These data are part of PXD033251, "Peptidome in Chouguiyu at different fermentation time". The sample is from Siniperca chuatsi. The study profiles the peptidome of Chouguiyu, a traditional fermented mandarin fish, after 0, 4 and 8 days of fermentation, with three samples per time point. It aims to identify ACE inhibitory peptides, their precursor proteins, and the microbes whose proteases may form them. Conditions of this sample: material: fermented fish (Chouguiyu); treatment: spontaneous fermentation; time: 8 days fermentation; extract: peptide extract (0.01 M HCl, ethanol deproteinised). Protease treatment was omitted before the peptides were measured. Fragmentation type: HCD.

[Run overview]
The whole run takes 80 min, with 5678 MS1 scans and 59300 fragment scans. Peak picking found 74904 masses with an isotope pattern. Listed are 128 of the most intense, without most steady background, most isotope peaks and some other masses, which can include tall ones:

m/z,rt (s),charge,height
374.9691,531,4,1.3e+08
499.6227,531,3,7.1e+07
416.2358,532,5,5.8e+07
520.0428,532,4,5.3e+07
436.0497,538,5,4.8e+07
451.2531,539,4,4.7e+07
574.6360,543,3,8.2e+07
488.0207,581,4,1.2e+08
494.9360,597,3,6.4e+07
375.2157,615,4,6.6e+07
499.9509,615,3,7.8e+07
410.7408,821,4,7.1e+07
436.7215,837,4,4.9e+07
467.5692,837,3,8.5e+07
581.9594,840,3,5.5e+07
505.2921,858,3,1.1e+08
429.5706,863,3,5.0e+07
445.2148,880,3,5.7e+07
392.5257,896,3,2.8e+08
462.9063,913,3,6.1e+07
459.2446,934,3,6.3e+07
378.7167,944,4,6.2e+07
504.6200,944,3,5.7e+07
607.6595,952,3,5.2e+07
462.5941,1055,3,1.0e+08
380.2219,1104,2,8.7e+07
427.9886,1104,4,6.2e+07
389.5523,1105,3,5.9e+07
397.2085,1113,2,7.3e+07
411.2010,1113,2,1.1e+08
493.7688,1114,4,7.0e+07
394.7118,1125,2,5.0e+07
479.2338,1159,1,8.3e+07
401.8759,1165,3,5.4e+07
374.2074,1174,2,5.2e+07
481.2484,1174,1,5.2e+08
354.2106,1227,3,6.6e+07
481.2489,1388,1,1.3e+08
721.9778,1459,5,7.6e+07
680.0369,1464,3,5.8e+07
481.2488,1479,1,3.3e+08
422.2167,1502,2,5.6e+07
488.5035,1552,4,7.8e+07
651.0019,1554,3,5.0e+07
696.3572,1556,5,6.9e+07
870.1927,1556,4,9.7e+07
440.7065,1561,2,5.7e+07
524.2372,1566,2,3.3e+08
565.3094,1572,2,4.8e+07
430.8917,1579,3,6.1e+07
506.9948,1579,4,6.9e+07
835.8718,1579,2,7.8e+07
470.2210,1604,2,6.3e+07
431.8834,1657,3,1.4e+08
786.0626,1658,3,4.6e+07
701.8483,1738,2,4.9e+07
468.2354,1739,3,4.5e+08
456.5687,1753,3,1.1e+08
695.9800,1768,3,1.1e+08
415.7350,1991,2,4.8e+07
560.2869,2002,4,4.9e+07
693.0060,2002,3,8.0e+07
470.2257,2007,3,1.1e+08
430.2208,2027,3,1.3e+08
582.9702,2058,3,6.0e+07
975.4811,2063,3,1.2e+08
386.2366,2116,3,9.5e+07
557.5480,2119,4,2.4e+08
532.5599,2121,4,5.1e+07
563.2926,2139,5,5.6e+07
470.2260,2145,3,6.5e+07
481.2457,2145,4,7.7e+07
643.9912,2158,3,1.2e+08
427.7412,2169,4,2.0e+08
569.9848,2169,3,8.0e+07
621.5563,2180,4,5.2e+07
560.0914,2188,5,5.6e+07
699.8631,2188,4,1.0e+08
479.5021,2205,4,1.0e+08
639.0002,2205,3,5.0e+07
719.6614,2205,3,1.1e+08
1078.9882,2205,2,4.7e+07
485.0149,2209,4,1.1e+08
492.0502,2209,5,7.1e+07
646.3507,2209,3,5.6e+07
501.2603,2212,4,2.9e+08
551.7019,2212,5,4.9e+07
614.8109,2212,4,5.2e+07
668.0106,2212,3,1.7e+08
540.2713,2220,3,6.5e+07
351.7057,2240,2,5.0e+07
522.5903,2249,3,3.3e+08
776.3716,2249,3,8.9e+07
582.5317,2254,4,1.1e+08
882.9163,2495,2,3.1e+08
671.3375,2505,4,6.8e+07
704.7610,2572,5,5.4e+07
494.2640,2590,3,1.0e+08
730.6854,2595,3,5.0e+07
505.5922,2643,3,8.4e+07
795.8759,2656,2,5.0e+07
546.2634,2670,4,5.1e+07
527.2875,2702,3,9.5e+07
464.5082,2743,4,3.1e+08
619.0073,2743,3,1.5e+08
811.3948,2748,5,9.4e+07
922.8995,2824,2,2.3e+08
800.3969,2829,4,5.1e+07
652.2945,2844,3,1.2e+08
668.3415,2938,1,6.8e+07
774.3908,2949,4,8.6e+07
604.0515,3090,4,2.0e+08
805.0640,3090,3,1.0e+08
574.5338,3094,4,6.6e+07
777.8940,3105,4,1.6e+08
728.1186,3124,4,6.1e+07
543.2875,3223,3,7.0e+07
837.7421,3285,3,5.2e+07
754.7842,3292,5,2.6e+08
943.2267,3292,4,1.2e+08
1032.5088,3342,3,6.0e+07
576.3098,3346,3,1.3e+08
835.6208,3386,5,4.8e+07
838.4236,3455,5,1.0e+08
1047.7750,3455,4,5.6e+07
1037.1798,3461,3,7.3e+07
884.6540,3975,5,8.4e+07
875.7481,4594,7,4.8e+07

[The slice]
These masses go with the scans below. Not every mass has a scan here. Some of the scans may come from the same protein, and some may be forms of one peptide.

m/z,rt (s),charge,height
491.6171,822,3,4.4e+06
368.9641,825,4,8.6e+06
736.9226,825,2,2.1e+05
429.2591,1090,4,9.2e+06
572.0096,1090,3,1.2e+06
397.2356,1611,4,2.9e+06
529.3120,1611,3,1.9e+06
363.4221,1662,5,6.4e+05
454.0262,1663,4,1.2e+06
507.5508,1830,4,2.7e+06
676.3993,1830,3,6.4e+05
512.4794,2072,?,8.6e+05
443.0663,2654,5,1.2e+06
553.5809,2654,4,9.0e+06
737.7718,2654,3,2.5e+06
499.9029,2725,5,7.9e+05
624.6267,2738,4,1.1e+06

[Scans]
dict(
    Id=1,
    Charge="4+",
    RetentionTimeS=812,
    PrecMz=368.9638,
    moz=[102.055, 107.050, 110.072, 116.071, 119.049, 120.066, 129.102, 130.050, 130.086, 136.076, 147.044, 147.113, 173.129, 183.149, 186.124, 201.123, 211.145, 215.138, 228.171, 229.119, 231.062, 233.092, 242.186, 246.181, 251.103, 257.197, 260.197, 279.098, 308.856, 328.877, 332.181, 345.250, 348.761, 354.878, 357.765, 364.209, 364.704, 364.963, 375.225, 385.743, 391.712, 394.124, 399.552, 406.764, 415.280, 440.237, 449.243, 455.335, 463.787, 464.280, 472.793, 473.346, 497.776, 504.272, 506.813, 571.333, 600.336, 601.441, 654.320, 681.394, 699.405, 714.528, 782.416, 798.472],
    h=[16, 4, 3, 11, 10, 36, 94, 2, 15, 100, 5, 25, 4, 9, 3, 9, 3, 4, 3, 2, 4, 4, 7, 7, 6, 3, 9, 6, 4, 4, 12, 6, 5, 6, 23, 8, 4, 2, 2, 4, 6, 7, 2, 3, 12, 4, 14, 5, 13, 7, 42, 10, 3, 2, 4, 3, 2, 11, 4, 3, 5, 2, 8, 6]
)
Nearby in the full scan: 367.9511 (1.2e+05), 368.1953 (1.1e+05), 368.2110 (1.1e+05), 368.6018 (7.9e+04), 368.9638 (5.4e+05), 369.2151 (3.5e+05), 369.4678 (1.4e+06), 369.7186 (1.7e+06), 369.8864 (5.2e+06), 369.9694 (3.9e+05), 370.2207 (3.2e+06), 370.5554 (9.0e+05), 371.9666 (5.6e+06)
Fragment assignments:
mz,ion
147.113,y1
260.197,y2
375.225,y3
504.272,y4
228.171,b2
129.102,y1-18
130.086,y1-17
242.186,y2-18
211.145,b2-17
257.197,a3
364.704,p-17^4
102.055,E immonium
Peptide: KVGKADKEIEDLK
How sure: 90%
Protein: Troponin I (B9VJM2, Siniperca chuatsi)

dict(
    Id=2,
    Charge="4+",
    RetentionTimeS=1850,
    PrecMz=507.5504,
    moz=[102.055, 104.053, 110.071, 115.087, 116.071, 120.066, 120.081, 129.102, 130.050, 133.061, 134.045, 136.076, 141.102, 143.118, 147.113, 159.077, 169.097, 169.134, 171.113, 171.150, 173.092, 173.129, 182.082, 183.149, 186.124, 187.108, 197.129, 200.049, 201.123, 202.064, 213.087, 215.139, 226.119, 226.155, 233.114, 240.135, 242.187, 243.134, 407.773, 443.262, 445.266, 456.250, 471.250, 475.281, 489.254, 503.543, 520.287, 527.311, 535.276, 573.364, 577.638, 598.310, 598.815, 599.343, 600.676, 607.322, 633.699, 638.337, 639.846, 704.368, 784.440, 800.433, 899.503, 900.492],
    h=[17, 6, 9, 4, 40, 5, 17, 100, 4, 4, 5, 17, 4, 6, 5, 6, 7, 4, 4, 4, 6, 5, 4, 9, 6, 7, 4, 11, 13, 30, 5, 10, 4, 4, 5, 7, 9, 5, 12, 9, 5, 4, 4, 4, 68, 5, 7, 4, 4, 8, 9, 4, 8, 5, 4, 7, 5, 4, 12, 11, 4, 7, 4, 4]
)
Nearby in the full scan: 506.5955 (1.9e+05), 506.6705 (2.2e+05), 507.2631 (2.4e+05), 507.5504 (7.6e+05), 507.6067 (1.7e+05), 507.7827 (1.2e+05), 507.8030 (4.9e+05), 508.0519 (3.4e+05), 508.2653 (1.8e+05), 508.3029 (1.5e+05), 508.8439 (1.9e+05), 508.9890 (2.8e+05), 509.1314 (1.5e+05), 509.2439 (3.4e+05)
Fragment assignments:
mz,ion
134.045,y1
233.114,y2
573.364,y5
407.773,y7^2
600.676,y16^3
633.699,y17^3
599.343,b6
607.322,b11^2
598.310,b11-18^2
598.815,b11-17^2
102.055,E immonium
Peptide: KVGKADKEIEDLKIKVVD
How sure: 90%
Protein: Troponin I (B9VJM2, Siniperca chuatsi)

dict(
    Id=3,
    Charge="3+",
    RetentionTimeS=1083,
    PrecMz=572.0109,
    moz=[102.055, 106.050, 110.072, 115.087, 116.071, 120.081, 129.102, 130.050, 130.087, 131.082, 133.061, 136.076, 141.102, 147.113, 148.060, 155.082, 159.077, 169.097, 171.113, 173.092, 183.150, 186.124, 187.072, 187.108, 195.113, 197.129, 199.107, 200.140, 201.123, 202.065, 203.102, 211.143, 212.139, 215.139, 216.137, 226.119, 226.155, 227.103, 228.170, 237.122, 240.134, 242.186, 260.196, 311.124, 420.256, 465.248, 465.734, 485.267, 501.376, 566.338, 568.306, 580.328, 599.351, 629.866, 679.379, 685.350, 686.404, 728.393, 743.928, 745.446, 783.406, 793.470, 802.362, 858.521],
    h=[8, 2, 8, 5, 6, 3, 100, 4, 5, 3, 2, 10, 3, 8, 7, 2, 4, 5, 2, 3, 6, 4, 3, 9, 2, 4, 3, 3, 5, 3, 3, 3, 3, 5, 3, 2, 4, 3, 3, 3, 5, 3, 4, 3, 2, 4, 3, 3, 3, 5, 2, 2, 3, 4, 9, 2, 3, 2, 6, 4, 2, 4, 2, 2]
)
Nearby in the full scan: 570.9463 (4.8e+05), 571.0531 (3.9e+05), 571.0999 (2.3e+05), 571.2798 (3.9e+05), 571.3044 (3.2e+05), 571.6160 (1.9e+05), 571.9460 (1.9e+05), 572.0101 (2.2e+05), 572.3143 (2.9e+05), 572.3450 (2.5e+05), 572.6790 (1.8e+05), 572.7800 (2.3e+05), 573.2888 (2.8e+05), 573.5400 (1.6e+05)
Compared with scan 1, the neutral mass is about 241.18 Da heavier. Recurring here: that scan's b2, y1 and y2. Shifted by that mass: that scan's y4 to 745.446 (y6 here).
Fragment assignments:
mz,ion
147.113,y1
260.196,y2
501.376,y4
745.446,y6
743.928,y13^2
228.170,b2
599.351,b6
129.102,y1-18
130.087,y1-17
242.186,y2-18
211.143,b2-17
566.338,p-17^3
102.055,E immonium
Peptide: KVGKADKEIEDLKIK
How sure: 90%
Protein: Troponin I (B9VJM2, Siniperca chuatsi)

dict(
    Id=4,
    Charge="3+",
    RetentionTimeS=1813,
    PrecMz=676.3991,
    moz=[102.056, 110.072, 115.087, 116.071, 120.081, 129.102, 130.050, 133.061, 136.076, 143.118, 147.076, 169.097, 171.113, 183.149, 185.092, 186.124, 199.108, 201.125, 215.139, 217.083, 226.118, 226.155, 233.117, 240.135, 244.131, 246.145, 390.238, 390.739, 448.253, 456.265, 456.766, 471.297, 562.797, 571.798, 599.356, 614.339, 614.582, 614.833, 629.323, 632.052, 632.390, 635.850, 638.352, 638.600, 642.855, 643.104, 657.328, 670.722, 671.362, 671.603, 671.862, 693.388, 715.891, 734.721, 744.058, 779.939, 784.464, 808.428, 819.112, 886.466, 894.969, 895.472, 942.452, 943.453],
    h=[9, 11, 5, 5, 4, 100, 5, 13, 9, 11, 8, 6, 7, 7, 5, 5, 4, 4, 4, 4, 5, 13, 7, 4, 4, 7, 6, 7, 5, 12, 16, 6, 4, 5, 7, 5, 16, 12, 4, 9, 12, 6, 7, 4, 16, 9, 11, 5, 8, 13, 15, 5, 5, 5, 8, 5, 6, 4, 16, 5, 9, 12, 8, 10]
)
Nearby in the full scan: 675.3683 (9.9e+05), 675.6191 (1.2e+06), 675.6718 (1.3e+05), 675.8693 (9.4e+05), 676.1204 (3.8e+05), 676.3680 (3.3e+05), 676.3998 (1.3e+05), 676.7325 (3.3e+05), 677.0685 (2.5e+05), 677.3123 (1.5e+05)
Fragment assignments:
mz,ion
233.117,y2
599.356,b6
784.464,b14^2
456.766,y8-17^2
670.722,p-17^3
102.056,E immonium
Peptide: KVGKADKEIEDLKIKVVD
How sure: 60%
Protein: Troponin I (B9VJM2, Siniperca chuatsi), if the peptide is right

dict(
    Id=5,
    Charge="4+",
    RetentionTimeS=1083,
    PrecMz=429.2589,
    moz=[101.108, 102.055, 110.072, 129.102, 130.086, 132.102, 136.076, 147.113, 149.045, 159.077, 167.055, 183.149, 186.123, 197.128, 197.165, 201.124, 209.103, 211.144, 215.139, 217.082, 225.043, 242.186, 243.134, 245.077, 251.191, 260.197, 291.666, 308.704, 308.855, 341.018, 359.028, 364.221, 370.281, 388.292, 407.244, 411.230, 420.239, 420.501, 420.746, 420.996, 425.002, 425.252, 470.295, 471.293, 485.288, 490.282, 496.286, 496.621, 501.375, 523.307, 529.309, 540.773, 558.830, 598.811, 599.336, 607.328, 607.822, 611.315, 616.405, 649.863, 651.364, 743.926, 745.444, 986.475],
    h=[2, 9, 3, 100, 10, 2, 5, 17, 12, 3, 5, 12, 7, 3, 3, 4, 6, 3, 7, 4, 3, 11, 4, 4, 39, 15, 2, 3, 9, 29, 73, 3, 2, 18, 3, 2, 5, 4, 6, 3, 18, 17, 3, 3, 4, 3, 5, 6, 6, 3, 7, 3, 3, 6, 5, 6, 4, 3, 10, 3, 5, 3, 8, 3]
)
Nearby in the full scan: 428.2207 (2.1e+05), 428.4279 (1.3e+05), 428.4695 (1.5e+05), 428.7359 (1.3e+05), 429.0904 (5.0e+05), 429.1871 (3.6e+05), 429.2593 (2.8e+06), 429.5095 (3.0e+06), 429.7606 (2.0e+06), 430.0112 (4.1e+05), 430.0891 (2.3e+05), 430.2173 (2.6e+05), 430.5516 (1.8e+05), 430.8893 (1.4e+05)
Same neutral mass as scan 3, at another charge and at about the same time. Recurring here: that scan's y1, y2, y4, y6 and y13^2.
Fragment assignments:
mz,ion
147.113,y1
260.197,y2
388.292,y3
501.375,y4
251.191,y4^2
616.405,y5
308.704,y5^2
745.444,y6
651.364,y11^2
743.926,y13^2
496.286,y13^3
529.309,y14^3
364.221,b7^2
485.288,b9^2
607.328,b11^2
523.307,b14^3
129.102,y1-18
130.086,y1-17
242.186,y2-18
370.281,y3-18
211.144,b2-17
291.666,b6-17^2
420.239,b8-17^2
598.811,b11-17^2
101.108,a1
425.002,p-17^4
470.295,internal DLKI
102.055,E immonium
425.252,p-17^4 13C
496.621,y13^3 13C
Peptide: KVGKADKEIEDLKIK
How sure: 99%
Protein: Troponin I (B9VJM2, Siniperca chuatsi)

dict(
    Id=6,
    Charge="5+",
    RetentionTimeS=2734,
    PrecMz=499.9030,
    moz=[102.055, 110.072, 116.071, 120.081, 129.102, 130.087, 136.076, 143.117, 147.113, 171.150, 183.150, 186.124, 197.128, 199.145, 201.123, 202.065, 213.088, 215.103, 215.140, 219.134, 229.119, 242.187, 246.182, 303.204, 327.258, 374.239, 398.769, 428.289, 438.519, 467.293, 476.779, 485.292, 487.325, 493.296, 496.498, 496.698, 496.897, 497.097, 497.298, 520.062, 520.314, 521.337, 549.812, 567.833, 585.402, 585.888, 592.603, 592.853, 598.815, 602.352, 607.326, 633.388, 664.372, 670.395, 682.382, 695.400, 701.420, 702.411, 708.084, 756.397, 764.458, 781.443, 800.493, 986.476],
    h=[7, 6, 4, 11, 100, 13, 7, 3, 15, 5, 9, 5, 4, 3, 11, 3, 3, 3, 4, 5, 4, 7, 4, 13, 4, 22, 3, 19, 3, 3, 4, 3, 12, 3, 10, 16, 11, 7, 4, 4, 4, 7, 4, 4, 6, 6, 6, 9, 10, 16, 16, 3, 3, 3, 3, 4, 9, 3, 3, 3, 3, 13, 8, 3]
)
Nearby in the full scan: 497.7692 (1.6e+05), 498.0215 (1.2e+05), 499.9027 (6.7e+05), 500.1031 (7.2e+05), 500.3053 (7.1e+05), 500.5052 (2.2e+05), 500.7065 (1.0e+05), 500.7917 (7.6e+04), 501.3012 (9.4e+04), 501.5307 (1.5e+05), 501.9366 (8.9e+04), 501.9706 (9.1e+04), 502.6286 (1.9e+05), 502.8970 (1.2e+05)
Compared with scan 2, this peptide measures about 468.31 Da heavier. Recurring here: that scan's b11^2. Shifted by that mass: that scan's y1 to 602.352 (y6 here), y2 to 701.420 (y7 here).
Fragment assignments:
mz,ion
147.113,y1
246.182,y2
303.204,y3
374.239,y4
487.325,y5
602.352,y6
701.420,y7
800.493,y8
521.337,y10^2
428.289,y12^3
485.292,b9^2
549.812,b10^2
607.326,b11^2
670.395,b18^3
708.084,b19^3
129.102,y1-18
130.087,y1-17
476.779,b9-17^2
598.815,b11-17^2
496.498,p-17^5
102.055,E immonium
496.698,p-17^5 13C
496.897,p-17^5 13C2
497.097,p-17^5 13C3
Peptide: KVGKADKEIEDLKIKVVDLAGVK
How sure: 99%
Protein: Troponin I (B9VJM2, Siniperca chuatsi)

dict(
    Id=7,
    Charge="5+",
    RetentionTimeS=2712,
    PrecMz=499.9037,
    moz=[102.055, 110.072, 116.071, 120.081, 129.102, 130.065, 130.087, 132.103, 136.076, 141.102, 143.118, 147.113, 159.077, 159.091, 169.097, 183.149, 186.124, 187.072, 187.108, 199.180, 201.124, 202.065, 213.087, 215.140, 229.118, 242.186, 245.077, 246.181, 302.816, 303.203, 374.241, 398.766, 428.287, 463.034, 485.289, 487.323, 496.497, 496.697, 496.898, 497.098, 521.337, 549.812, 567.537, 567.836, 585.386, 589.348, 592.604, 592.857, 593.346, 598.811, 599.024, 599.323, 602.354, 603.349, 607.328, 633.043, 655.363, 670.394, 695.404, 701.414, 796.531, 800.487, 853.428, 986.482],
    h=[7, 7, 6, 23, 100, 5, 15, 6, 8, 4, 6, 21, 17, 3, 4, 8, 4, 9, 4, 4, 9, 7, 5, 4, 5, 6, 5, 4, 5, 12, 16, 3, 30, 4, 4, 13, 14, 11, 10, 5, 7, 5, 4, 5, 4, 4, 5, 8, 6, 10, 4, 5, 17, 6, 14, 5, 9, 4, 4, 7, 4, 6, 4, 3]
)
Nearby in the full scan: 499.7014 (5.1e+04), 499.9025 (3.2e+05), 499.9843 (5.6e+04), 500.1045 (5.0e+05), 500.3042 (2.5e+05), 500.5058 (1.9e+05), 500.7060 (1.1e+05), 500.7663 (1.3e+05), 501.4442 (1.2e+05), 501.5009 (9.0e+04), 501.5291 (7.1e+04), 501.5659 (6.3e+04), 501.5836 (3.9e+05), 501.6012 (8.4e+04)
Same precursor as scan 6 and at about the same time. The peaks in common include scan 6's y3, y4, y5, y6, y7, y8, y10^2 and y12^3.
Fragment assignments:
mz,ion
147.113,y1
246.181,y2
303.203,y3
374.241,y4
487.323,y5
602.354,y6
701.414,y7
800.487,y8
521.337,y10^2
585.386,y11^2
428.287,y12^3
485.289,b9^2
549.812,b10^2
607.328,b11^2
599.024,b16^3
670.394,b18^3
129.102,y1-18
130.087,y1-17
598.811,b11-17^2
496.497,p-17^5
102.055,E immonium
496.697,p-17^5 13C
496.898,p-17^5 13C2
497.098,p-17^5 13C3
Peptide: KVGKADKEIEDLKIKVVDLAGVK
How sure: 99%
Protein: Troponin I (B9VJM2, Siniperca chuatsi)

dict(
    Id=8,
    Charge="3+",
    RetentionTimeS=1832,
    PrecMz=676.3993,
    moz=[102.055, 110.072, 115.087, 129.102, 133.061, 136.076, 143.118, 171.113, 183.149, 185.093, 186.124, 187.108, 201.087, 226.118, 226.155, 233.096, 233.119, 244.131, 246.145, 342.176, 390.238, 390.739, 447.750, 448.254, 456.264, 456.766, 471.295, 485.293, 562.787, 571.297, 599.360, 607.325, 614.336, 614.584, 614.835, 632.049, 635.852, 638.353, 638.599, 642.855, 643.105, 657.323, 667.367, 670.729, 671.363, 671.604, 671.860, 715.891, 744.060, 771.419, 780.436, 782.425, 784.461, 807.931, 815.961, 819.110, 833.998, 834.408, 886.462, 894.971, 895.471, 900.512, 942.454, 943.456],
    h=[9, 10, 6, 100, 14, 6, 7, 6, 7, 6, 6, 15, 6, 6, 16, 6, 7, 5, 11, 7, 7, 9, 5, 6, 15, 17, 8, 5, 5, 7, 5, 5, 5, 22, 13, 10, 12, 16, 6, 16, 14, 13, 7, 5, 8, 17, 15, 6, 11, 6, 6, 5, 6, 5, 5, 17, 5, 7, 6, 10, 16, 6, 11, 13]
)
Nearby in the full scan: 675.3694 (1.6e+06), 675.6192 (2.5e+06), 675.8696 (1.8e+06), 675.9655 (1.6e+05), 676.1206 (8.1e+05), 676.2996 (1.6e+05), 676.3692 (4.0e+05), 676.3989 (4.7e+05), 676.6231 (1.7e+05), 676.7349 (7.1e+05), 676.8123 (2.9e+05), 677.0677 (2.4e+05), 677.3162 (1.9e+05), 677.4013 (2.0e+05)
Compared with scan 5, this peptide measures about 313.17 Da heavier. Shared peaks include that scan's b9^2 and b11^2. Shifted by that mass, divided by the ion's charge: that scan's y13^2 to 900.512 (y16^2 here).
Fragment assignments:
mz,ion
233.119,y2
900.512,y16^2
599.360,b6
485.293,b9^2
607.325,b11^2
784.461,b14^2
456.766,y8-17^2
670.729,p-17^3
102.055,E immonium
Peptide: KVGKADKEIEDLKIKVVD
How sure: 90%
Protein: Troponin I (B9VJM2, Siniperca chuatsi)

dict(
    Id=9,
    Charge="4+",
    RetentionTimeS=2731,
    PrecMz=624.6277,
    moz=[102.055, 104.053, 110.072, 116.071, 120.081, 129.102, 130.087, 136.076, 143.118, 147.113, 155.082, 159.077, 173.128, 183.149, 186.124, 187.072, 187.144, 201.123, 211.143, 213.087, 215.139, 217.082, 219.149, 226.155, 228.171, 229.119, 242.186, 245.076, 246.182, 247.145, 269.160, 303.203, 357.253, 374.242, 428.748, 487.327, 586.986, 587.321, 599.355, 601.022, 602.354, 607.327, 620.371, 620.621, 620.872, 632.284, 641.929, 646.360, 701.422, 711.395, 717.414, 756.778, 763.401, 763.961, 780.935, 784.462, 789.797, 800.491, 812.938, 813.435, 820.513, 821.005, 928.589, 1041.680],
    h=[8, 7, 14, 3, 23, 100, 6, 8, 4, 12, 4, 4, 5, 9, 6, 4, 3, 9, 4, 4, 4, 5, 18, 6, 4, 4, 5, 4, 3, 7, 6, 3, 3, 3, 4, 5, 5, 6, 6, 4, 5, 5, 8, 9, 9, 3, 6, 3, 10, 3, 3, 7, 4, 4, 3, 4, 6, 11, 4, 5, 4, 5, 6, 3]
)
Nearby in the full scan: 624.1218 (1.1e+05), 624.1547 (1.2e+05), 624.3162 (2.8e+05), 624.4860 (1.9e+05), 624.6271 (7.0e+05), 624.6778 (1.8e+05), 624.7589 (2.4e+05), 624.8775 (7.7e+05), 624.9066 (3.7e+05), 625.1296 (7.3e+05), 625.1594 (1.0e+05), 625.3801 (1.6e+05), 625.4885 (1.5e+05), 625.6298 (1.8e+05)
The same neutral mass as scan 7, at another charge and at about the same time. Recurring here: scan 7's y1, y2, y3, y4, y5, y6, y7 and y8.
Fragment assignments:
mz,ion
147.113,y1
246.182,y2
303.203,y3
374.242,y4
487.327,y5
602.354,y6
701.422,y7
800.491,y8
928.589,y9
1041.680,y10
641.929,y12^2
763.961,y14^2
820.513,y15^2
756.778,y21^3
789.797,y22^3
228.171,b2
599.355,b6
428.748,b8^2
607.327,b11^2
784.462,b14^2
129.102,y1-18
130.087,y1-17
211.143,b2-17
620.371,p-17^4
102.055,E immonium
620.621,p-17^4 13C
620.872,p-17^4 13C2
Peptide: KVGKADKEIEDLKIKVVDLAGVK
How sure: 99%
Protein: Troponin I (B9VJM2, Siniperca chuatsi)

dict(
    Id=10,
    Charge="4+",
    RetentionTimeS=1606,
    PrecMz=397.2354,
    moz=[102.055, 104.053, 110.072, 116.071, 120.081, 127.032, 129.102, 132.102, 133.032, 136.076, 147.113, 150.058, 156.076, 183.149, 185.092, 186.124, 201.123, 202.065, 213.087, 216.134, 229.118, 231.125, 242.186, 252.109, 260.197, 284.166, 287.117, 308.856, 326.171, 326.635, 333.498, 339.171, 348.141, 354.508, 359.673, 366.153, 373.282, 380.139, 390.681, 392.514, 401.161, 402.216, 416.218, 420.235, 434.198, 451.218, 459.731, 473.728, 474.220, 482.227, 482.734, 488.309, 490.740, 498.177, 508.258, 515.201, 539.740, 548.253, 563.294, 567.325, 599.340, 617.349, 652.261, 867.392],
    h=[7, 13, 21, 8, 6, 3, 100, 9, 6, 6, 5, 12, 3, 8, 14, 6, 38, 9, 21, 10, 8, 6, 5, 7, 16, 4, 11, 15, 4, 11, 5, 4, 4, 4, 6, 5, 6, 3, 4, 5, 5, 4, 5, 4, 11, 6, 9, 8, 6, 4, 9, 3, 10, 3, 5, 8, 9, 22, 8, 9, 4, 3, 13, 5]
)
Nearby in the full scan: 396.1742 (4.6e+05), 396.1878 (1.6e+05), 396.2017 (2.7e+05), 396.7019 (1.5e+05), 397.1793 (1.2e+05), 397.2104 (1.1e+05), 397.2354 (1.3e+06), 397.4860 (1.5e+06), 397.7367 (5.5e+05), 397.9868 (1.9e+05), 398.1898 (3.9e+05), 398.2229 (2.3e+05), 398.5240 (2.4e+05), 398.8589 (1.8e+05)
Against scan 1, the neutral mass is about 113.09 Da heavier. Shifted by that mass: scan 1's y1 to 260.197 (y2 here), y2 to 373.282 (y3 here), y3 to 488.309 (y4 here), y4 to 617.349 (y5 here).
Fragment assignments:
mz,ion
132.102,y1
260.197,y2
373.282,y3
488.309,y4
617.349,y5
242.186,y2-18
420.235,b8-17^2
102.055,E immonium
Peptide: KVGKADKEIEDLKI
How sure: 90%
Protein: Troponin I (B9VJM2, Siniperca chuatsi)

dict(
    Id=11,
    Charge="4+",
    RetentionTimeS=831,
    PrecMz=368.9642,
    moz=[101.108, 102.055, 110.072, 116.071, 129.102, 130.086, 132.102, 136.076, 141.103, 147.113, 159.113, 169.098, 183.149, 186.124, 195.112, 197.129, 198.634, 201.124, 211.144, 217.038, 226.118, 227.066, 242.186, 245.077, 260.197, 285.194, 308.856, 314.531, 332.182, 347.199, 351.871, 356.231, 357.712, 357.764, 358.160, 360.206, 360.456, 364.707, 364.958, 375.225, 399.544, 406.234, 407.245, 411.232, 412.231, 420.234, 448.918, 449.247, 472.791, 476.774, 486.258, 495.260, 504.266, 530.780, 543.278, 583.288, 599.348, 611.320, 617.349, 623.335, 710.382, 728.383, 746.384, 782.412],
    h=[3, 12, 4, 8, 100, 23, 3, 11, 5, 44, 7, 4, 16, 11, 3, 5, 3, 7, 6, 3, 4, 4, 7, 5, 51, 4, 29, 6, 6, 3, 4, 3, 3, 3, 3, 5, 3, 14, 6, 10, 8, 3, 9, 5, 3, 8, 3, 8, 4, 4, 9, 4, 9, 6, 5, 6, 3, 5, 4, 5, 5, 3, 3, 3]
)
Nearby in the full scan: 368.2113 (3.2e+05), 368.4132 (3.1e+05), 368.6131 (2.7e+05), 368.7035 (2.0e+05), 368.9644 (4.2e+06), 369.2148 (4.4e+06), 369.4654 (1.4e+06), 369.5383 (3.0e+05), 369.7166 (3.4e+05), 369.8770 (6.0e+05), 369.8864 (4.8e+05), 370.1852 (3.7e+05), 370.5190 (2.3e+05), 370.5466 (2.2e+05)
Same precursor as scan 1 and at about the same time. The peaks in common include that scan's y1, y2, y3 and y4.
Fragment assignments:
mz,ion
147.113,y1
260.197,y2
375.225,y3
504.266,y4
617.349,y5
746.384,y6
495.260,y8^2
530.780,y9^2
623.335,y11^2
448.918,y12^3
285.194,b3
599.348,b6
129.102,y1-18
130.086,y1-17
242.186,y2-18
486.258,y4-18
728.383,y6-18
211.144,b2-17
198.634,b4-17^2
420.234,b8-17^2
476.774,b9-17^2
101.108,a1
364.707,p-17^4
356.231,internal VGKA
358.160,internal IED
102.055,E immonium
364.958,p-17^4 13C
Peptide: KVGKADKEIEDLK
How sure: 99%
Protein: Troponin I (B9VJM2, Siniperca chuatsi)

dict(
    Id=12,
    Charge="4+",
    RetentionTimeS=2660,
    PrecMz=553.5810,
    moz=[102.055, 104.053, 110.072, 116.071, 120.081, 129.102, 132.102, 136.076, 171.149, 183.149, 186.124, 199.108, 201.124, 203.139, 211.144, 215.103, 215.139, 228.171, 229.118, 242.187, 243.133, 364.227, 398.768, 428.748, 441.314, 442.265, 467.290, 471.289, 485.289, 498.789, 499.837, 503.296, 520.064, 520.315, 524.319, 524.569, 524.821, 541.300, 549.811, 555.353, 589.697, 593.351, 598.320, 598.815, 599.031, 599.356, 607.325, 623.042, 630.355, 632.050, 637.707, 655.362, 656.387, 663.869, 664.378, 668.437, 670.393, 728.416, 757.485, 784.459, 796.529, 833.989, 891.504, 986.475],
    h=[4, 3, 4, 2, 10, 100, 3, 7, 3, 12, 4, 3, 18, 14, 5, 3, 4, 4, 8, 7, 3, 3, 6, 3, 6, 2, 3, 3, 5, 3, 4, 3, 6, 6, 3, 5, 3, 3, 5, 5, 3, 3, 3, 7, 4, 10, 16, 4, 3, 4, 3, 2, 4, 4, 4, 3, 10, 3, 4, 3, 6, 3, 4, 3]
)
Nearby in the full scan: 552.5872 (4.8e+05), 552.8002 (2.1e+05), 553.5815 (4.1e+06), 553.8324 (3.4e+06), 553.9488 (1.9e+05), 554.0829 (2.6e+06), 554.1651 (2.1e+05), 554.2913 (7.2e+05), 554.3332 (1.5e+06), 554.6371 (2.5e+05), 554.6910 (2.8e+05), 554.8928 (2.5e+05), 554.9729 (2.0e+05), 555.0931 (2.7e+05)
Against scan 8, the neutral mass is about 184.12 Da heavier. Recurring here: scan 8's b6, b9^2, b11^2 and b14^2.
Fragment assignments:
mz,ion
203.139,y2
757.485,y7
499.837,y9^2
228.171,b2
599.356,b6
364.227,b7^2
428.748,b8^2
485.289,b9^2
549.811,b10^2
607.325,b11^2
663.869,b12^2
784.459,b14^2
599.031,b16^3
632.050,b17^3
670.393,b18^3
891.504,y16-17^2
211.144,b2-17
541.300,b10-17^2
598.320,b11-18^2
598.815,b11-17^2
655.362,b12-17^2
442.265,internal KVVD
102.055,E immonium
Peptide: KVGKADKEIEDLKIKVVDLA
How sure: 99%
Protein: Troponin I (B9VJM2, Siniperca chuatsi)

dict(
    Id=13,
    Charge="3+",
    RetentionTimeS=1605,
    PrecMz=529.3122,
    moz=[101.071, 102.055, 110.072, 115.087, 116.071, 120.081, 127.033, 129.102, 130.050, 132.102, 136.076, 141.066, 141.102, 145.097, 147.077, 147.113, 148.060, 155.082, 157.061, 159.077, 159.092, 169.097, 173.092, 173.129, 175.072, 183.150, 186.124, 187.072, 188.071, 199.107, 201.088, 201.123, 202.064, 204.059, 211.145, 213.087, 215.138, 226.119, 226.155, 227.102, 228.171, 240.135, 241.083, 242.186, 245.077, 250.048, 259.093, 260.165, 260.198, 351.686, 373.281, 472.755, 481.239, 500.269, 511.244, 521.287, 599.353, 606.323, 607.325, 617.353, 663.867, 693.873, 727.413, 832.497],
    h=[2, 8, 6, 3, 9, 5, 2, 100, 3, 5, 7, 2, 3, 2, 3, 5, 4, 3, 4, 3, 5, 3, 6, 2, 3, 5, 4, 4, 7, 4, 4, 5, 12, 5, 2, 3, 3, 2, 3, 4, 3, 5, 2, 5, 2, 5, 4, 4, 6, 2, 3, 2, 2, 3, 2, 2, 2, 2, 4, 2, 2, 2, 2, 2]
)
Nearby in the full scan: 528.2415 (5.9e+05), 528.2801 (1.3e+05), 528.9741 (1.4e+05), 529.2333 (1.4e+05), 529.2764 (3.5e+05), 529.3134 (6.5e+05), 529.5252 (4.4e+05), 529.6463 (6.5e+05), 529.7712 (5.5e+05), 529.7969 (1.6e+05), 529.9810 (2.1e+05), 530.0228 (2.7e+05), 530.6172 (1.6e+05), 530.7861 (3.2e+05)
The same neutral mass as scan 10, at another charge and at about the same time. Recurring here: that scan's y1, y2, y3 and y5.
Fragment assignments:
mz,ion
132.102,y1
260.198,y2
373.281,y3
617.353,y5
228.171,b2
599.353,b6
607.325,b11^2
663.867,b12^2
242.186,y2-18
211.145,b2-17
102.055,E immonium
Peptide: KVGKADKEIEDLKI
How sure: 90%
Protein: Troponin I (B9VJM2, Siniperca chuatsi)

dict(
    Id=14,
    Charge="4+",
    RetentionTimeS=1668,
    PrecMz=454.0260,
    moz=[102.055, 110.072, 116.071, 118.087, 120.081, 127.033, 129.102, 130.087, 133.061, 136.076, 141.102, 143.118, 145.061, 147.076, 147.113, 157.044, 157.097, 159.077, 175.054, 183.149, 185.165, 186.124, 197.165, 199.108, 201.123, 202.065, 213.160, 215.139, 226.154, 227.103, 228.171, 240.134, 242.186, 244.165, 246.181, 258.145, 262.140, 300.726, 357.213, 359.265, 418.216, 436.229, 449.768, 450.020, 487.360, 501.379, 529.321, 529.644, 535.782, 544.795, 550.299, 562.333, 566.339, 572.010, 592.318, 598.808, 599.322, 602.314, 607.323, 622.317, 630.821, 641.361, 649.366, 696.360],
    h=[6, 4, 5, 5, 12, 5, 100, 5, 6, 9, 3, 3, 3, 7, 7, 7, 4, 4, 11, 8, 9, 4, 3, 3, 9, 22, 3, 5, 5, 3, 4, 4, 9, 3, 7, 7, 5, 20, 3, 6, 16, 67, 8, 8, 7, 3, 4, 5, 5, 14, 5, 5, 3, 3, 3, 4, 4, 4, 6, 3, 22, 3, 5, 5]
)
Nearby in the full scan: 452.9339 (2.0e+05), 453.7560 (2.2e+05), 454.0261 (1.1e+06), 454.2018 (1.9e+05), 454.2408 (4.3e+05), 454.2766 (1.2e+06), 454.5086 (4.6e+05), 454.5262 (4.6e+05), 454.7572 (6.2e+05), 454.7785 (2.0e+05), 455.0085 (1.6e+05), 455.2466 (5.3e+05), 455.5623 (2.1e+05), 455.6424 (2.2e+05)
Compared with scan 3, the neutral mass is about 99.06 Da heavier. The peaks in common include scan 3's b2. Moved by the same mass: scan 3's y1 to 246.181 (y2 here), y2 to 359.265 (y3 here).
Fragment assignments:
mz,ion
118.087,y1
246.181,y2
359.265,y3
487.360,y4
300.726,y5^2
562.333,y15^3
228.171,b2
607.323,b11^2
598.808,b11-17^2
449.768,p-17^4
102.055,E immonium
450.020,p-17^4 13C
Peptide: KVGKADKEIEDLKIKV
How sure: 90%
Protein: Troponin I (B9VJM2, Siniperca chuatsi)

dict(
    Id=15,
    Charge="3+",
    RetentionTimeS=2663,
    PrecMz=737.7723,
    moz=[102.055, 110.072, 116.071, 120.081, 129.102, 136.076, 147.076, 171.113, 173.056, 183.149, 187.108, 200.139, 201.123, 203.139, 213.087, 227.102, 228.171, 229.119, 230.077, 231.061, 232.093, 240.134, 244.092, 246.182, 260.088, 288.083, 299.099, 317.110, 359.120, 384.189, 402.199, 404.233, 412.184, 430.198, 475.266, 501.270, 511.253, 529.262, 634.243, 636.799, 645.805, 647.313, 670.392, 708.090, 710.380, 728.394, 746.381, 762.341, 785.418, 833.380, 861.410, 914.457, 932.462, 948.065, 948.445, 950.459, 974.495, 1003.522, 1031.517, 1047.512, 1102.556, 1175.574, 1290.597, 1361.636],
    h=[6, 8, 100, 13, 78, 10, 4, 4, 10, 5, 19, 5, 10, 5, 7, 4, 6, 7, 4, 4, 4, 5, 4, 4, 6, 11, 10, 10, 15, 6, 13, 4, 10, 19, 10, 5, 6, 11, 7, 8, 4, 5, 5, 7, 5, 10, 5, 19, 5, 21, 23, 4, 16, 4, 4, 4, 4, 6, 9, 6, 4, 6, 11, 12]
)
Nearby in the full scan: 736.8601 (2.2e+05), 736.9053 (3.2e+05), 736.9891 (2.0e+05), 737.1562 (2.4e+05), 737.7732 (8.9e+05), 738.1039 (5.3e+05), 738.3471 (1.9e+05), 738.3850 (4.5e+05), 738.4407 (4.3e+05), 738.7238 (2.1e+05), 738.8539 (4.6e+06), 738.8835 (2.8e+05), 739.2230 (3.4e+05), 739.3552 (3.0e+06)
Fragment assignments:
mz,ion
203.139,y2
228.171,b2
102.055,E immonium
Peptide: KVGKADKEIEDLKIKVVDLA
How sure: 60%
Protein: Troponin I (B9VJM2, Siniperca chuatsi), if the peptide is right

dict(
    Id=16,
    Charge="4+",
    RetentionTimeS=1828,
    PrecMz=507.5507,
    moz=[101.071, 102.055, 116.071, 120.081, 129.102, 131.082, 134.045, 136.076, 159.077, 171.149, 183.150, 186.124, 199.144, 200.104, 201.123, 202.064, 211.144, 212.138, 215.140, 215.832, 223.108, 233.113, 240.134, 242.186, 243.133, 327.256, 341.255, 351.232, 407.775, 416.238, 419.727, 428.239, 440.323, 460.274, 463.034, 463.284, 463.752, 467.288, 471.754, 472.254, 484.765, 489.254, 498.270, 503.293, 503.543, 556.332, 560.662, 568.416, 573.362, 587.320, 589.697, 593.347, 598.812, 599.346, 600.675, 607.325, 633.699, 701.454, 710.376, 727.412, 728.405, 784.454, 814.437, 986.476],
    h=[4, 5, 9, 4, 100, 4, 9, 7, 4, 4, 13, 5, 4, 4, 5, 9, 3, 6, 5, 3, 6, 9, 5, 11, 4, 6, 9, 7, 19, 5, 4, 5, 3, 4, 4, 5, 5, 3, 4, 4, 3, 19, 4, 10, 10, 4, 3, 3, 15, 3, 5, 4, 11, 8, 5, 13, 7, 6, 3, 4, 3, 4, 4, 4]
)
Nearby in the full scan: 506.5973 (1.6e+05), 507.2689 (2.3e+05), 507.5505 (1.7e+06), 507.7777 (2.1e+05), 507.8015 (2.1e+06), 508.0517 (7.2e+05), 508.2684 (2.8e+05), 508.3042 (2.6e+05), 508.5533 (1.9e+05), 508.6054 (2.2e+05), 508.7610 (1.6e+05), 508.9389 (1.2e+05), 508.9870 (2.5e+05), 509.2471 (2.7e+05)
Same precursor as scan 2 and at about the same time. Recurring here: that scan's b6, b11^2, y1, y2, y5, y7^2, y16^3 and y17^3.
Fragment assignments:
mz,ion
134.045,y1
233.113,y2
460.274,y4
573.362,y5
701.454,y6
351.232,y6^2
407.775,y7^2
600.675,y16^3
633.699,y17^3
599.346,b6
607.325,b11^2
784.454,b14^2
556.332,y5-17
211.144,b2-17
598.812,b11-17^2
503.293,p-17^4
341.255,internal IKV
440.323,internal IKVV
102.055,E immonium
503.543,p-17^4 13C
Peptide: KVGKADKEIEDLKIKVVD
How sure: 99%
Protein: Troponin I (B9VJM2, Siniperca chuatsi)

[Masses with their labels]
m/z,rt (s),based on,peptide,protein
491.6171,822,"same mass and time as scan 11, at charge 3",KVGKADKEIEDLK,Troponin I (B9VJM2)
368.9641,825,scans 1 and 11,KVGKADKEIEDLK,Troponin I (B9VJM2)
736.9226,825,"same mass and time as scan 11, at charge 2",KVGKADKEIEDLK,Troponin I (B9VJM2)
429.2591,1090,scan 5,KVGKADKEIEDLKIK,Troponin I (B9VJM2)
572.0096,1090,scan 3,KVGKADKEIEDLKIK,Troponin I (B9VJM2)
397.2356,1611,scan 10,KVGKADKEIEDLKI,Troponin I (B9VJM2)
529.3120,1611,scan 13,KVGKADKEIEDLKI,Troponin I (B9VJM2)
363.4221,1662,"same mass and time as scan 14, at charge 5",KVGKADKEIEDLKIKV,Troponin I (B9VJM2)
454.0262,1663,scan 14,KVGKADKEIEDLKIKV,Troponin I (B9VJM2)
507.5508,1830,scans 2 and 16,KVGKADKEIEDLKIKVVD,Troponin I (B9VJM2)
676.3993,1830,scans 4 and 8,KVGKADKEIEDLKIKVVD,Troponin I (B9VJM2)
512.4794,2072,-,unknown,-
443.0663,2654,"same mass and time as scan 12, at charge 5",KVGKADKEIEDLKIKVVDLA,Troponin I (B9VJM2)
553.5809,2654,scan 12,KVGKADKEIEDLKIKVVDLA,Troponin I (B9VJM2)
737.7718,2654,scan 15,KVGKADKEIEDLKIKVVDLA (uncertain),"Troponin I (B9VJM2), if the peptide is right"
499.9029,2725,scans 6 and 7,KVGKADKEIEDLKIKVVDLAGVK,Troponin I (B9VJM2)
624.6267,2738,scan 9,KVGKADKEIEDLKIKVVDLAGVK,Troponin I (B9VJM2)

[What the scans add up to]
- Scans 1, 2, 3, 5, 6, 7, 8, 9, 10, 11, 12, 13, 14 and 16: 7 peptides of Troponin I (B9VJM2, Siniperca chuatsi). These scans cover residues 81-103 of its 171 residues. Scans 4 and 15 may belong here too.